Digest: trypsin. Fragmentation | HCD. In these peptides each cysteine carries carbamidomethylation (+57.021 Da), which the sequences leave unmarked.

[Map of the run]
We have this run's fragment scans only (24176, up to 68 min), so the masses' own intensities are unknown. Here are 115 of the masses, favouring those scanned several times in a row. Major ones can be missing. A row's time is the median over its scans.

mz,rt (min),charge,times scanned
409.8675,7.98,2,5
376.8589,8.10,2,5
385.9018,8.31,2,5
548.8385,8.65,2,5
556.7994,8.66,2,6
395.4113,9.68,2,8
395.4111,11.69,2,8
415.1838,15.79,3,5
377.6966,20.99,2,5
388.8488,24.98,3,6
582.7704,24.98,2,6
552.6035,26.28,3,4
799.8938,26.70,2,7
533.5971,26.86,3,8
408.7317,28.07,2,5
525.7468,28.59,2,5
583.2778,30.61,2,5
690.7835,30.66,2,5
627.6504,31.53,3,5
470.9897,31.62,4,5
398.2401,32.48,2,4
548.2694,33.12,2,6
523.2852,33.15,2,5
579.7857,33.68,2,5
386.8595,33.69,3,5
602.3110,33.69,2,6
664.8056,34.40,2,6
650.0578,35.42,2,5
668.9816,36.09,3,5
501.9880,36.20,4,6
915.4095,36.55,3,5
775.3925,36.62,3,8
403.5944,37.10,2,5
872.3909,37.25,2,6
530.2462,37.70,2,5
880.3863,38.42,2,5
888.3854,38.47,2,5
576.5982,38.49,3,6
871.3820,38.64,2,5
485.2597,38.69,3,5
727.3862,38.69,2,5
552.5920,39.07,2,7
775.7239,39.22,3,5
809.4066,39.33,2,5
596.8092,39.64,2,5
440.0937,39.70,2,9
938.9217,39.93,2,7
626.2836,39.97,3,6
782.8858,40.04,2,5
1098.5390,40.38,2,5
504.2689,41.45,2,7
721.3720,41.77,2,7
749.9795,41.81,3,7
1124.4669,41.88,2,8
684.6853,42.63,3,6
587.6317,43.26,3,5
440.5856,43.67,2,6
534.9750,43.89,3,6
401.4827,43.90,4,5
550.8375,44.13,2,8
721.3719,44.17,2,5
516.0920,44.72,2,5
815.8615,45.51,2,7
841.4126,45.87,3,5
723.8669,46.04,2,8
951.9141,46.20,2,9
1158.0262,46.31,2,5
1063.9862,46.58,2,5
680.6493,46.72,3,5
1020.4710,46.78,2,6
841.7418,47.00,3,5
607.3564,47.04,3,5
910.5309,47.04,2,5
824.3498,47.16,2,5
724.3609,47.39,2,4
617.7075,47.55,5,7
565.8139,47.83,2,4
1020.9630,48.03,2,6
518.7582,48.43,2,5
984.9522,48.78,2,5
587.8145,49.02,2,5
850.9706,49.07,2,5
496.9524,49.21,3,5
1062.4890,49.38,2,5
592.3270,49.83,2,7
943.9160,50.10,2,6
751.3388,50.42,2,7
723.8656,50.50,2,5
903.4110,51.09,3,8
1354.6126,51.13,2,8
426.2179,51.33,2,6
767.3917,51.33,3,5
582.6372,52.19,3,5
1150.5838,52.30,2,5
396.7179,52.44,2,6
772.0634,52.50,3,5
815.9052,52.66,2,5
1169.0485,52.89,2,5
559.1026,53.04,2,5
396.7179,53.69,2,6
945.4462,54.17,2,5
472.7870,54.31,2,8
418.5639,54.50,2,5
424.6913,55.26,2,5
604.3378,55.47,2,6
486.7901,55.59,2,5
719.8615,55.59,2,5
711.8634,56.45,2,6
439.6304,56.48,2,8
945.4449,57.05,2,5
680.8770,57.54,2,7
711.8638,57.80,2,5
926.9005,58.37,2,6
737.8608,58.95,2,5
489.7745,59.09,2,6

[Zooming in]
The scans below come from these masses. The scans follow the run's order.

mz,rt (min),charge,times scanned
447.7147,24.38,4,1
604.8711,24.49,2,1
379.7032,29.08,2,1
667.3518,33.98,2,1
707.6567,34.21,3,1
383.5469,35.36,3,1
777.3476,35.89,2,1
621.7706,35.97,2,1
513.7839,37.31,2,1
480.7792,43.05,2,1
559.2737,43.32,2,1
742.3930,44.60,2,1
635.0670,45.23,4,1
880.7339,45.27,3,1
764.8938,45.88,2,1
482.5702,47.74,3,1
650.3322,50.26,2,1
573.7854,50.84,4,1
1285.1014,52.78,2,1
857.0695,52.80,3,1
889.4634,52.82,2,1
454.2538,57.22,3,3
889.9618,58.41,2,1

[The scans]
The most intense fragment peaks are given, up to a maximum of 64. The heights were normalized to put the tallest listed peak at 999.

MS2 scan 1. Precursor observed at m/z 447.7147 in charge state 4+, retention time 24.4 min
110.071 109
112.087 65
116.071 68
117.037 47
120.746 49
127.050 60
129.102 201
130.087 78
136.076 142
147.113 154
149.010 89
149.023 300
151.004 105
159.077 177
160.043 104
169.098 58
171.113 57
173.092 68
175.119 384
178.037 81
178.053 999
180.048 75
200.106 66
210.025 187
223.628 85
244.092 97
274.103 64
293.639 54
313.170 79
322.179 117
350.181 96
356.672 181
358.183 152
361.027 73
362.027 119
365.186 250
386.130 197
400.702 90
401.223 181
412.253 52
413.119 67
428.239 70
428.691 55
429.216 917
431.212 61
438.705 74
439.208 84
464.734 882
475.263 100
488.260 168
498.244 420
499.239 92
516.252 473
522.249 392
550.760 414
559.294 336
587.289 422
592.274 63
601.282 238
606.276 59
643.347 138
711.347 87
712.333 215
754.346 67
Explained peaks:
y1 +R: 175.119
y3++ +RD: 223.628
y6++ +PAD: 365.186
y7++ +A: 400.702
y9++ +AG: 464.734
y10++ +D: 522.249
y11++ +G: 550.760
y12++ +T: 601.282
b4: 358.183
b5 +A: 429.216
b6 +S: 516.252
b7 +A: 587.289
y3-H2O: 428.239
y6-H2O: 711.347
y6-NH3: 712.333
y6-NH3++: 356.672
y12-H2O++: 592.274
b6-H2O: 498.244
a5: 401.223
a6: 488.260
a7: 559.294
SA internal: 159.077
AP internal: 169.098
AT internal: 173.092
GDA internal: 244.092
TGD internal: 274.103
R-NH3 immonium: 112.087
Matches:
  RGGSASATGDAGAPADRDR, 99%

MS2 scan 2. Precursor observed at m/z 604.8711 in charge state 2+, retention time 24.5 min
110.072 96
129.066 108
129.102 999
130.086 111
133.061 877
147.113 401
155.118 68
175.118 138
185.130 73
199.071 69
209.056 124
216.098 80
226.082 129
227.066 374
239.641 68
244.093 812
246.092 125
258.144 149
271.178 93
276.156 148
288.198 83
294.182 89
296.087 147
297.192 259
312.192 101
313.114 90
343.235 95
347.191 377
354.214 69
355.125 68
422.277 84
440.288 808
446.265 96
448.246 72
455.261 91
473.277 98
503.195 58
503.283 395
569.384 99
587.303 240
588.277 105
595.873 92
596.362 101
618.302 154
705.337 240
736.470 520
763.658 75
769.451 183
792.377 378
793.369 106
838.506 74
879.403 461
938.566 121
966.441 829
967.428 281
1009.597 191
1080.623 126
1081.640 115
Explained peaks:
y1 +K: 147.113
y3 +PV: 343.235
y4 +P: 440.288
y7 +PAK: 736.470
y9 +TT: 938.566
y10 +A: 1009.597
y11 +A: 1080.623
b3 +KAA: 271.178
b5 +TT: 473.277
b8 +PAK: 769.451
y1-H2O: 129.102
y1-NH3: 130.086
y4-H2O: 422.277
b4-H2O: 354.214
b5-H2O: 455.261
parent-H2O++: 595.873
parent-NH3++: 596.362
PPV internal: 294.182
PAK internal: 297.192
Matches:
  KAATTPAKPPVK, 99%

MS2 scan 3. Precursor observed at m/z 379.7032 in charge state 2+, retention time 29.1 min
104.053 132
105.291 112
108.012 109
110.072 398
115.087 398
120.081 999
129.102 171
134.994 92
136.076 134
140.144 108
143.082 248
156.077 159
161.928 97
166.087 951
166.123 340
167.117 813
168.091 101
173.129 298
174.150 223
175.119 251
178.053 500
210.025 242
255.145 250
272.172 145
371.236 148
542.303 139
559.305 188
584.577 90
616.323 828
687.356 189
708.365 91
Explained peaks:
y1 +R: 175.119
y2 +P: 272.172
y3 +V: 371.236
y5 +GM: 559.305
y6 +G: 616.323
y7 +A: 687.356
b2 +AA: 143.082
y2-NH3: 255.145
a2: 115.087
M immonium: 104.053
Matches:
  AAGGMVPR, 99%

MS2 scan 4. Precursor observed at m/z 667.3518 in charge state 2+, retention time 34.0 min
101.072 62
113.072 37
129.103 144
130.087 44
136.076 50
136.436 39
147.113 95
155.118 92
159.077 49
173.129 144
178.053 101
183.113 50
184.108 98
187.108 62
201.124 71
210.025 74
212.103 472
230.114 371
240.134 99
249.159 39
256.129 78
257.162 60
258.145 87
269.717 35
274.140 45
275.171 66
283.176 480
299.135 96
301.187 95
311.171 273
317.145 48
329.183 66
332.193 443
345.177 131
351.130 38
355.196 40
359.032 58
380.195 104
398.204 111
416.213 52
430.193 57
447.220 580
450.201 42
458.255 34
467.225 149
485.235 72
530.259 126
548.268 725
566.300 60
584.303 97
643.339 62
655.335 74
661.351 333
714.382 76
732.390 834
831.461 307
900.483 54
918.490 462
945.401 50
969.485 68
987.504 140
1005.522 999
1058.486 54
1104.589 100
Explained peaks:
y1 +K: 147.113
y8: 831.461
y10 +SS: 1005.522
b2 +KE: 258.145
b3 +A: 329.183
b4 +S: 416.213
b9: 918.490
y1-H2O: 129.103
y1-NH3: 130.087
y2-NH3: 187.108
y10-H2O: 987.504
b2-H2O: 240.134
b3-H2O: 311.171
b4-H2O: 398.204
b5-H2O: 485.235
b9-H2O: 900.483
a3: 301.187
Matches:
  KEASSSKTVPDGK, 98%

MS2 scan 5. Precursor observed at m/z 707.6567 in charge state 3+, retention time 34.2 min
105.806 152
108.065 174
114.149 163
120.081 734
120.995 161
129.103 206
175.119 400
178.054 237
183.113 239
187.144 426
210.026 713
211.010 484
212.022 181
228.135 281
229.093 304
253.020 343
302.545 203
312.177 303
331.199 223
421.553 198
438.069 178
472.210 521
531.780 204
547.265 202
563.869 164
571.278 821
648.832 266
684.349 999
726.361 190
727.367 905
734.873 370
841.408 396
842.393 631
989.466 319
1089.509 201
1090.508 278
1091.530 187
Explained peaks:
y1 +R: 175.119
y2 +H: 312.177
y3 +C: 472.210
y4 +V: 571.278
y6 +GV: 727.367
y7 +N(+0.98): 842.393
y8 +F: 989.466
y9 +T: 1090.508
b2 +IN: 228.135
NN internal: 229.093
F immonium: 120.081
Matches:
  INNNNSSEGTTFN(+0.98)GVVCHR, 85%
  INNNNSSEGTTFNGVVCHR at M+1, 5%
Either deamidation, or the instrument picked a heavier isotope.

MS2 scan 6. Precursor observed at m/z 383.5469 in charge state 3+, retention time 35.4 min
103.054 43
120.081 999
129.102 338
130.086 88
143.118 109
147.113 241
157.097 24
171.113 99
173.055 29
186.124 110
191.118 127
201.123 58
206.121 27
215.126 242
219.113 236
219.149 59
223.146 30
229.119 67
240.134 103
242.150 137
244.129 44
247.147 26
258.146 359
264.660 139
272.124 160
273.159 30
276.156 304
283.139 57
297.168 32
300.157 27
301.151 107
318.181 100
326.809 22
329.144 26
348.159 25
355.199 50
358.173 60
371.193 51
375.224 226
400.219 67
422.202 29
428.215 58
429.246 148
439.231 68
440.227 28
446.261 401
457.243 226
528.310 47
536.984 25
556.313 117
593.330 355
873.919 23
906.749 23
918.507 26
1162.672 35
Explained peaks:
y1 +K: 147.113
y2 +E: 276.156
y3 +V: 375.224
y4 +A: 446.261
y5 +F: 593.330
y5++: 297.168
b2 +GK: 186.124
b3 +D: 301.151
b4 +G: 358.173
b5 +V: 457.243
b6 +V: 556.313
y1-H2O: 129.102
y1-NH3: 130.086
y2-H2O: 258.146
b3-H2O: 283.139
b5-H2O: 439.231
a3: 273.159
a5: 429.246
AV-CO internal: 143.118
GV internal: 157.097
AV internal: 171.113
DG internal: 173.055
FA-CO internal: 191.118
VE-CO internal: 201.123
FA internal: 219.113
VF-CO internal: 219.149
VE internal: 229.119
KD internal: 244.129
VF internal: 247.147
DGV internal: 272.124
AVE internal: 300.157
VFA internal: 318.181
DGVV internal: 371.193
KDGV internal: 400.219
F immonium: 120.081
Matches:
  GKDGVVFAVEK, 99%

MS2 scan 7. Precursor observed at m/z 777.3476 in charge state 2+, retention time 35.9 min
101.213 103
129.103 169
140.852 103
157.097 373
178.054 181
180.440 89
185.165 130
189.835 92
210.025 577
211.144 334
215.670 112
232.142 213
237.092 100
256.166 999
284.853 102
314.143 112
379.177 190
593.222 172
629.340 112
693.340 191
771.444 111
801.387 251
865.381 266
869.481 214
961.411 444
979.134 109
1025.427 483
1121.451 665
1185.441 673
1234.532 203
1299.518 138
Explained peaks:
y2 +GR: 232.142
y3 +M(+15.99): 379.177
y6 +NTV: 693.340
y8 +GD: 865.381
y9 +C: 1025.427
y10 +C: 1185.441
y10++: 593.222
b2 +GV: 157.097
b3 +V: 256.166
y6-CH4SO: 629.340
y8-CH4SO: 801.387
y9-CH4SO: 961.411
y10-CH4SO: 1121.451
y11-CH4SO: 1234.532
a2: 129.103
Matches:
  GVVICCGDNTVM(+15.99)GR, 99%

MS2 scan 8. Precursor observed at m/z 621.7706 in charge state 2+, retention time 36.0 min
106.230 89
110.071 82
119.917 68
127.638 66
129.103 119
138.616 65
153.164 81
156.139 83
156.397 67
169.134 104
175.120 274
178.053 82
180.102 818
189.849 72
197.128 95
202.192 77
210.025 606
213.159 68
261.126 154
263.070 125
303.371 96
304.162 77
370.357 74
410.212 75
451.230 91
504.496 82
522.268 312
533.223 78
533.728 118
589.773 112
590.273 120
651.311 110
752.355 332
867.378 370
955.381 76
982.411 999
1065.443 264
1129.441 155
Explained peaks:
y1 +R: 175.120
y2 +E: 304.162
y3 +F: 451.230
y4 +A: 522.268
y5 +E: 651.311
y6 +T: 752.355
y7 +D: 867.378
y8 +D: 982.411
y9 +M(+15.99): 1129.441
b2 +IM(+15.99): 261.126
y9-CH4SO: 1065.443
b2-CH4SO: 197.128
parent-CH4SO++: 589.773
M(+15.99)D internal: 263.070
parent-CH4SO++ 13C: 590.273
Matches:
  IM(+15.99)DDTEAFER, 99%

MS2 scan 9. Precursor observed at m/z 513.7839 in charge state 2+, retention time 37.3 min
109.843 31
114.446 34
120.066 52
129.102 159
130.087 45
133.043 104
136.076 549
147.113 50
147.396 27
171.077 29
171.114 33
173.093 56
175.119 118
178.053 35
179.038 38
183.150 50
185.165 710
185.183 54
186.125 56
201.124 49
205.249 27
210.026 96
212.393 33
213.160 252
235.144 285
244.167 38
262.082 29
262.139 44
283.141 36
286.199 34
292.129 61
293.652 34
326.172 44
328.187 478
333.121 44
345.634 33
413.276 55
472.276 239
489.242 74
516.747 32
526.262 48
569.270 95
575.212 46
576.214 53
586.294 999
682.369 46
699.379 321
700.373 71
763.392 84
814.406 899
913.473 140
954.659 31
Explained peaks:
y1 +R: 175.119
y4 +GQE: 489.242
y5 +P: 586.294
y5++: 293.652
y6 +L: 699.379
y7 +D: 814.406
y8 +V: 913.473
b2 +IV: 213.160
b3 +D: 328.187
y5-NH3: 569.270
a2: 185.165
PGQ internal: 283.141
DLP internal: 326.172
Matches:
  IVDLPGQER, 98%

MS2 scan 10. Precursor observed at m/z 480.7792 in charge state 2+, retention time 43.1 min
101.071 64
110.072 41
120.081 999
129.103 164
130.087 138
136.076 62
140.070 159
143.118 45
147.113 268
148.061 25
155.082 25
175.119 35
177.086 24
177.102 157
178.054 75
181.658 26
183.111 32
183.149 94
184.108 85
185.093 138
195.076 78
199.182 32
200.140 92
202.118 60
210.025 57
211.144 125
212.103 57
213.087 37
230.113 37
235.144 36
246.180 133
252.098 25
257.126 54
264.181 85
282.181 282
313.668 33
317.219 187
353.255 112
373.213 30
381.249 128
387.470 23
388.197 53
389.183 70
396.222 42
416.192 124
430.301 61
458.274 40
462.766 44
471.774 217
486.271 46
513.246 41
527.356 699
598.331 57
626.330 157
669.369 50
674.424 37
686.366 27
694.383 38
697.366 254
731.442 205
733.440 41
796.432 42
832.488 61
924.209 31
Explained peaks:
y1 +K: 147.113
y2 +V: 246.180
y3 +A: 317.219
y4 +L: 430.301
y5 +P: 527.356
y5++: 264.181
y6 +F: 674.424
y7 +G: 731.442
y8 +T: 832.488
b2 +QT: 230.113
y1-H2O: 129.103
y1-NH3: 130.087
b2-H2O: 212.103
b2-NH3: 213.087
b4-H2O: 416.192
b5-H2O: 513.246
b6-H2O: 626.330
b7-H2O: 697.366
b8-H2O: 796.432
a1: 101.071
a2: 202.118
parent-H2O++: 471.774
PL-CO internal: 183.149
PL internal: 211.144
PLA internal: 282.181
PLAV internal: 381.249
F immonium: 120.081
Matches:
  QTGFPLAVK, 99%

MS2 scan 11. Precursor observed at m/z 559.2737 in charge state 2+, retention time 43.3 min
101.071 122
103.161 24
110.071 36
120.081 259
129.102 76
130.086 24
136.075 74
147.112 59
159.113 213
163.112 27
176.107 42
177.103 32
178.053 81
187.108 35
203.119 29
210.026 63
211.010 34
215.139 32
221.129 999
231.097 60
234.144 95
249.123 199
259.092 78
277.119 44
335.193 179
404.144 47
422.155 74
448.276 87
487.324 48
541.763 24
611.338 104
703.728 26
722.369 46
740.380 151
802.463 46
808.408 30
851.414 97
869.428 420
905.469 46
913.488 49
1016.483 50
Explained peaks:
y1 +K: 147.112
y2 +S: 234.144
y3 +T: 335.193
y4 +L: 448.276
y5 +Y: 611.338
y6 +E: 740.380
y7 +E: 869.428
y8 +F: 1016.483
b2 +TF: 249.123
y1-H2O: 129.102
y1-NH3: 130.086
y6-H2O: 722.369
y7-H2O: 851.414
a2: 221.129
LT internal: 215.139
EE-CO internal: 231.097
EE internal: 259.092
FE internal: 277.119
EEY-H2O internal: 404.144
EEY internal: 422.155
F immonium: 120.081
Y immonium: 136.075
Matches:
  TFEEYLTSK, 99%

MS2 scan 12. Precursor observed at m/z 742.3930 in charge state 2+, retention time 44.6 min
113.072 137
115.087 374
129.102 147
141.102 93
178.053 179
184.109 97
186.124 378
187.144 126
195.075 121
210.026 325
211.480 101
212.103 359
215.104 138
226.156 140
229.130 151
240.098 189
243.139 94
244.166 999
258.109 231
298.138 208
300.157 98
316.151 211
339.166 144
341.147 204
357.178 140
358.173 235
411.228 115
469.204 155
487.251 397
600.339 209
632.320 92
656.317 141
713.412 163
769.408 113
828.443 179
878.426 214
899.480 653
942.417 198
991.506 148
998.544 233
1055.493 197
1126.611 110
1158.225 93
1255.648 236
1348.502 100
Explained peaks:
y2 +PK: 244.166
y5 +GAD: 487.251
y6 +I: 600.339
y7 +L: 713.412
y8 +D: 828.443
y9 +A: 899.480
y10 +V: 998.544
y11 +Q: 1126.611
y12 +E: 1255.648
y1-H2O: 129.102
y2-H2O: 226.156
ADL internal: 300.157
EQV-H2O internal: 339.166
GADP internal: 341.147
EQV internal: 357.178
Matches:
  AREQVADLIGADPK at M+1, 70%
  AREQ(+0.98)VADLIGADPK, 15%
Either deamidation, or the instrument picked a heavier isotope.

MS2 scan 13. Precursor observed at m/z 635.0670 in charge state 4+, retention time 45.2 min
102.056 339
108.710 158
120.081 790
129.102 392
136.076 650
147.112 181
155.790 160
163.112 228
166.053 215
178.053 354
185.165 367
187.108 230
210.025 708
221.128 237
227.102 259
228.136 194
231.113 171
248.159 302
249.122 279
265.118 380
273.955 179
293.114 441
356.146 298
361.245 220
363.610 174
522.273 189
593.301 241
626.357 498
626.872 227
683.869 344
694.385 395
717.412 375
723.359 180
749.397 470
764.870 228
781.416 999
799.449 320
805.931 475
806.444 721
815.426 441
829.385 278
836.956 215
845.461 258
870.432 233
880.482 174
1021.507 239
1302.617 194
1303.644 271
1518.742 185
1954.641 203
Explained peaks:
y1 +K: 147.112
y2 +T: 248.159
y3 +L: 361.245
y6 +SM(+15.99)V: 694.385
y7 +S: 781.416
y8 +V: 880.482
b2 +VS: 187.108
b11: 1302.617
b13++ +PE: 764.870
b14++ +E: 829.385
y1-H2O: 129.102
y7-CH4SO: 717.412
y18-H2O++: 1021.507
PEE internal: 356.146
E immonium: 102.056
F immonium: 120.081
Y immonium: 136.076
Matches:
  VSYKGEDKTFFPEEVSSM(+15.99)VLTK, 90%

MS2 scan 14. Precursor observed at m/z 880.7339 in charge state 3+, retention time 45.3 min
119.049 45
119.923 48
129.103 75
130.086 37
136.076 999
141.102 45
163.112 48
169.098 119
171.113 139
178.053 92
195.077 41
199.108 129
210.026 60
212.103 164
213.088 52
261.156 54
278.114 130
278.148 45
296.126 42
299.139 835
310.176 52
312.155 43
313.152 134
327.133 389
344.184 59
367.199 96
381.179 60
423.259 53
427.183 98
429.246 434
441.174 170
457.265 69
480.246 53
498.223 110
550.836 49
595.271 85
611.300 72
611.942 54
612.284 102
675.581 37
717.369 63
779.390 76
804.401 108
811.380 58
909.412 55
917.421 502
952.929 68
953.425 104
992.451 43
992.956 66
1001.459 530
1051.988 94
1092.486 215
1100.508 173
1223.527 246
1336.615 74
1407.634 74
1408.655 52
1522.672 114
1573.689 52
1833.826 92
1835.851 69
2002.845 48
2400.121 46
Explained peaks:
y2 +NK: 261.156
y4 +PA: 429.246
y6 +CK: 717.369
y7 +S: 804.401
y9 +CQ: 1092.486
y10 +M: 1223.527
y11 +I: 1336.615
y12 +A: 1407.634
y13 +D: 1522.672
y14++ +V: 811.380
y16 +PD: 1833.826
y16++: 917.421
y17++ +A: 952.929
y18++ +P: 1001.459
y19++ +T: 1051.988
y20++ +P: 1100.508
b2 +YY: 327.133
b3 +N: 441.174
y1-H2O: 129.103
y1-NH3: 130.086
y18-H2O++: 992.451
y18-NH3++: 992.956
a2: 299.139
PA-CO internal: 141.102
PA internal: 169.098
PT-CO internal: 171.113
PT internal: 199.108
NP internal: 212.103
PD internal: 213.088
YN internal: 278.114
PDV internal: 312.155
NPT internal: 313.152
PTPA internal: 367.199
PAPD internal: 381.179
PDVD internal: 427.183
PAPDV internal: 480.246
PAPDVD internal: 595.271
PDVDAI internal: 611.300
Y immonium: 136.076
y17++ 13C: 953.425
Matches:
  YYNPTPAPDVDAIMCQSCKPANK, 99%

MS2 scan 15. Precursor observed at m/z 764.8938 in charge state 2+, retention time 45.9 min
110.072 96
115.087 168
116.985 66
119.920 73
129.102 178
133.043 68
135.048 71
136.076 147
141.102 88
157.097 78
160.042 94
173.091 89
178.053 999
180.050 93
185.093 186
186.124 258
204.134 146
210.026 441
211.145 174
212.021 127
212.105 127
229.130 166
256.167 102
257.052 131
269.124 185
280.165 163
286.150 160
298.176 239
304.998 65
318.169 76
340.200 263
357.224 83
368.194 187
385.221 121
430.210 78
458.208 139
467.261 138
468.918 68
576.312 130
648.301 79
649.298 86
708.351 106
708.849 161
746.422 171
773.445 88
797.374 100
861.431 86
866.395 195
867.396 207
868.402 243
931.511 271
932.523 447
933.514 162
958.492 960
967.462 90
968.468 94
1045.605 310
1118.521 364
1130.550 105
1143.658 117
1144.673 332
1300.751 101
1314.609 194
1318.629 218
Explained peaks:
y6: 576.312
y8 +AV: 746.422
y9 +D: 861.431
y10 +P: 958.492
y11 +C: 1118.521
y13 +SL: 1318.629
y14++ +P: 708.351
b2 +LP: 211.145
b3 +S: 298.176
y3-NH3: 286.150
b3-H2O: 280.165
PSLC internal: 458.208
C(cam) immonium: 133.043
y14++ 13C: 708.849
Matches:
  LPSLCPDAVTTAAGR, 99%

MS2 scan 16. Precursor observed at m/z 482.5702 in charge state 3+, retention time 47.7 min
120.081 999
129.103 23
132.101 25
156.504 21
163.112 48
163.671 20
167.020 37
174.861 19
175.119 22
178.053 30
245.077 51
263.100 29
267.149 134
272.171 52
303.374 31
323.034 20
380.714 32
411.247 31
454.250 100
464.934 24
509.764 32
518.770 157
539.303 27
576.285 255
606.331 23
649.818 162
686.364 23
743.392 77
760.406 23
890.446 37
Explained peaks:
y1 +R: 175.119
y2 +P: 272.171
y6++: 380.714
y7++ +F: 454.250
y8++ +E: 518.770
y9++ +D: 576.285
y10++ +F: 649.818
y3-NH3: 411.247
y4-NH3: 539.303
y6-NH3: 743.392
y8-H2O++: 509.764
a2: 267.149
DE internal: 245.077
F immonium: 120.081
Matches:
  FFDEFGFQRPR, 99%

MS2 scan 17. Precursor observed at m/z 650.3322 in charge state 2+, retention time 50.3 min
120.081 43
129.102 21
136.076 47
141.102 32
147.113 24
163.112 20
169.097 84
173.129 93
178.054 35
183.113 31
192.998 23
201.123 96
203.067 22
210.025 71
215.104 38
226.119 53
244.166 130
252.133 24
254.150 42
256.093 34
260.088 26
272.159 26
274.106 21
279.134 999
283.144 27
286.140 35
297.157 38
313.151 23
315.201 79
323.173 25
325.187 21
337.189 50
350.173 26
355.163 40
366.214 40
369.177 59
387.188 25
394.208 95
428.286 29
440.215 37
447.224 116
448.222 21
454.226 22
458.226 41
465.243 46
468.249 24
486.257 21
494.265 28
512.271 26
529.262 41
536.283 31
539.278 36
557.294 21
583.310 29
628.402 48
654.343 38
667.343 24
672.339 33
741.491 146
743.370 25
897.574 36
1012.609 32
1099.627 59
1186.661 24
Explained peaks:
y2 +PY: 279.134
y3 +A: 350.173
y4 +P: 447.224
y7 +GPA: 672.339
y8 +A: 743.370
b2 +VD: 215.104
b3 +A: 286.140
b5 +SL: 486.257
b6 +A: 557.294
b4-H2O: 355.163
b5-H2O: 468.249
b6-H2O: 539.278
b8-H2O: 667.343
PA-CO internal: 141.102
PA internal: 169.097
SL-CO internal: 173.129
SL-H2O internal: 183.113
SL internal: 201.123
AGP internal: 226.119
ASL-H2O internal: 254.150
DAS-H2O internal: 256.093
ASL internal: 272.159
DAS internal: 274.106
AAGP internal: 297.157
GPAP internal: 323.173
PAPA internal: 337.189
DASL internal: 387.188
Y immonium: 136.076
Matches:
  VDASLAAGPAPAPY, 99%

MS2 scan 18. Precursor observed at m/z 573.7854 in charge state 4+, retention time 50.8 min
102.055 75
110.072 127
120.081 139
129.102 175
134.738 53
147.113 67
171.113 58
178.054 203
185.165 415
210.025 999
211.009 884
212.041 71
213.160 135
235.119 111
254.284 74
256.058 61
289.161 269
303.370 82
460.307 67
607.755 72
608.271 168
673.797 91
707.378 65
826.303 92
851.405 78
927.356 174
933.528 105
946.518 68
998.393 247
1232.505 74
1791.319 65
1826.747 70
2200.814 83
Explained peaks: none
Matches: no confident match

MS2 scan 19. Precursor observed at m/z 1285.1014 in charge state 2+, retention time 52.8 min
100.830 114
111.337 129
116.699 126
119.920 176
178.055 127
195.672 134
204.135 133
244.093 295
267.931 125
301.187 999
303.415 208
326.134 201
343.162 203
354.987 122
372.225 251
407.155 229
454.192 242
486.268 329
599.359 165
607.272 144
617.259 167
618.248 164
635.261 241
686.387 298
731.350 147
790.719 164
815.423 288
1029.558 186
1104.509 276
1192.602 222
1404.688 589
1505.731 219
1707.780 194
Explained peaks:
y2 +GK: 204.135
y3 +P: 301.187
y4 +A: 372.225
y5 +N: 486.268
y6 +L: 599.359
y7 +S: 686.387
y8 +E: 815.423
y10 +TI: 1029.558
y11 +Y: 1192.602
y13 +PD: 1404.688
y14 +T: 1505.731
y16 +SD: 1707.780
b5: 635.261
y20-H2O++: 1104.509
b3-H2O: 326.134
b4-H2O: 454.192
b5-H2O: 617.259
b5-NH3: 618.248
a5: 607.272
DQ internal: 244.093
VDQ internal: 343.162
DQY internal: 407.155
Matches:
  EVDQYLNSDTPDYTIESLNAPGK, 99%

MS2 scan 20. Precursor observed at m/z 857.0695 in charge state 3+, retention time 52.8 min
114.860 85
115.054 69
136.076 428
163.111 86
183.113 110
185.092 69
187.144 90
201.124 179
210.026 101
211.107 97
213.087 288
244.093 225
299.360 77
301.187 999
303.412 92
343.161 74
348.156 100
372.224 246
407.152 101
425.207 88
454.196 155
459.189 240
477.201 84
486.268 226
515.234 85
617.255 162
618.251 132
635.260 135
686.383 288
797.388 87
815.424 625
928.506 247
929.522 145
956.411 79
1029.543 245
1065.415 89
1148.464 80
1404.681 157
The same neutral mass as scan 19, in a different charge state and at about the same time. Recurring here: scan 19's b5, y3, y4, y5, y7, y8, y10 and y13.
Explained peaks:
y3 +PGK: 301.187
y4 +A: 372.224
y5 +N: 486.268
y7 +SL: 686.383
y8 +E: 815.424
y9 +I: 928.506
y10 +T: 1029.543
y13 +PDY: 1404.681
b5: 635.260
b2-H2O: 211.107
b4-H2O: 454.196
b5-H2O: 617.255
b5-NH3: 618.251
b10-NH3: 1148.464
a2: 201.124
PD-CO internal: 185.092
PD internal: 213.087
DQ internal: 244.093
VDQ internal: 343.161
Y immonium: 136.076
Matches:
  EVDQYLNSDTPDYTIESLNAPGK, 90%

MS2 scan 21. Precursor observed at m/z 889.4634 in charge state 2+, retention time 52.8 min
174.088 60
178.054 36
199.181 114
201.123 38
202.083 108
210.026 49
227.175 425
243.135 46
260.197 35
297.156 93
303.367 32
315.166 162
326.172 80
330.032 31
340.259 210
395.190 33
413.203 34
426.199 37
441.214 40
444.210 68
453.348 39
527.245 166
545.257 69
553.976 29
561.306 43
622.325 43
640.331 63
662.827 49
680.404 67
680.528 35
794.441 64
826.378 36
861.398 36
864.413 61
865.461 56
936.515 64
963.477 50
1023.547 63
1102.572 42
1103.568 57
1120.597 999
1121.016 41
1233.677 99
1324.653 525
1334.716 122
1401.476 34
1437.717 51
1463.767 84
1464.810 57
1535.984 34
Explained peaks:
y2 +LK: 260.197
y6: 680.404
y7 +N: 794.441
y9 +AA: 936.515
y10 +S: 1023.547
y11 +P: 1120.597
y12 +L: 1233.677
y13 +T: 1334.716
y14 +E: 1463.767
b2 +NS: 202.083
b3 +L: 315.166
b4 +E: 444.210
b5 +T: 545.257
y11-H2O: 1102.572
y11-NH3: 1103.568
b3-H2O: 297.156
b4-H2O: 426.199
b5-H2O: 527.245
b6-H2O: 640.331
a2: 174.088
LL-CO internal: 199.181
SL internal: 201.123
LL internal: 227.175
LE internal: 243.135
Matches:
  NSLETLPSAANYGSLLK, 90%

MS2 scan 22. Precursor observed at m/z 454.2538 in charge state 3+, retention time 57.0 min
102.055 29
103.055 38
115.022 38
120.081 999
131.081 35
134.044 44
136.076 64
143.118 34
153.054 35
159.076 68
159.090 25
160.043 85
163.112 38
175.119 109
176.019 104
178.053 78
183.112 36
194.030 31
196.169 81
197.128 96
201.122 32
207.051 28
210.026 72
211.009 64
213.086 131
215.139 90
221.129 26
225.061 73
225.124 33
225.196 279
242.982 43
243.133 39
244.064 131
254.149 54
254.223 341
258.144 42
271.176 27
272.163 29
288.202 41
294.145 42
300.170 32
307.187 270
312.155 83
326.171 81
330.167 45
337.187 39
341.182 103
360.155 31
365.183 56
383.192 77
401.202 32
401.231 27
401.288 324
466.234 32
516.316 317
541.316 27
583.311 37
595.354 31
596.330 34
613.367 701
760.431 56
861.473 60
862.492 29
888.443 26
Explained peaks:
y1 +R: 175.119
y2 +I: 288.202
y3 +I: 401.288
y4 +D: 516.316
y5 +P: 613.367
y5++: 307.187
y6 +F: 760.431
y7 +T: 861.473
b2 +EL: 243.133
b3 +S: 330.167
b4 +A: 401.202
y2-NH3: 271.176
y5-H2O: 595.354
y5-NH3: 596.330
b2-H2O: 225.124
b3-H2O: 312.155
b4-H2O: 383.192
b6-H2O: 583.311
a1: 102.055
a2: 215.139
SA-CO internal: 131.081
SA internal: 159.076
LS-H2O internal: 183.112
LS internal: 201.122
PD internal: 213.086
SAV internal: 258.144
PDI internal: 326.171
FPD internal: 360.155
F immonium: 120.081
Matches:
  ELSAVTFPDIIR, 99%

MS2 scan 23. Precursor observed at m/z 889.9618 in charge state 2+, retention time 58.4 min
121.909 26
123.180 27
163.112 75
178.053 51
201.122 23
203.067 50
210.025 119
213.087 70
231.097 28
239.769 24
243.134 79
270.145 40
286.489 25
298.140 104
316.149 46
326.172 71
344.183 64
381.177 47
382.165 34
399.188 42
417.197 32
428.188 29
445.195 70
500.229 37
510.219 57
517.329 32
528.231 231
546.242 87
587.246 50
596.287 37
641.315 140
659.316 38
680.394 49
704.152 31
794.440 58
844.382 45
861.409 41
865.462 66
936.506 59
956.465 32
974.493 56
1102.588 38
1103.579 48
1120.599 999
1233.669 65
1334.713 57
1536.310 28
Compared with scan 21, this peptide measures about 1.00 Da heavier. Recurring here: that scan's y6, y7, y9, y11, y12 and y13. Moved by the same mass: that scan's b4 to 445.195, b5 to 546.242.
Explained peaks:
y5: 517.329
y6 +Y: 680.394
y7 +N: 794.440
y8 +A: 865.462
y9 +A: 936.506
y11 +PS: 1120.599
y12 +L: 1233.669
y13 +T: 1334.713
b2 +N(+0.98)S: 203.067
b3 +L: 316.149
b4 +E: 445.195
b5 +T: 546.242
b6 +L: 659.316
y11-H2O: 1102.588
y11-NH3: 1103.579
b3-H2O: 298.140
b5-H2O: 528.231
b6-H2O: 641.315
a4: 417.197
SL internal: 201.122
ET-H2O internal: 213.087
ET internal: 231.097
LE internal: 243.134
Matches:
  N(+0.98)SLETLPSAANYGSLLK, 98%

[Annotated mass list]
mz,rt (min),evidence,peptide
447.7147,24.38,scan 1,RGGSASATGDAGAPADRDR
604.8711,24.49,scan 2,KAATTPAKPPVK
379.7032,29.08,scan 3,AAGGMVPR
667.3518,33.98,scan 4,KEASSSKTVPDGK
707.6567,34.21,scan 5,INNNNSSEGTTFN(+0.98)GVVCHR
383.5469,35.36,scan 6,GKDGVVFAVEK
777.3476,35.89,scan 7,GVVICCGDNTVM(+15.99)GR
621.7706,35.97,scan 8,IM(+15.99)DDTEAFER
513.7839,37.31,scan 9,IVDLPGQER
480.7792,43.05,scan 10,QTGFPLAVK
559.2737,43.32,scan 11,TFEEYLTSK
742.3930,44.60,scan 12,AREQVADLIGADPK at M+1 (uncertain)
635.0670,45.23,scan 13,VSYKGEDKTFFPEEVSSM(+15.99)VLTK
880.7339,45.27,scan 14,YYNPTPAPDVDAIMCQSCKPANK
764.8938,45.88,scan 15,LPSLCPDAVTTAAGR
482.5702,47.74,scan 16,FFDEFGFQRPR
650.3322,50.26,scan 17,VDASLAAGPAPAPY
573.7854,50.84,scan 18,unassigned
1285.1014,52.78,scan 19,EVDQYLNSDTPDYTIESLNAPGK
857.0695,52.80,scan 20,EVDQYLNSDTPDYTIESLNAPGK
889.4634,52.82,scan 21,NSLETLPSAANYGSLLK
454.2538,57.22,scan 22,ELSAVTFPDIIR
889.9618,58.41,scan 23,N(+0.98)SLETLPSAANYGSLLK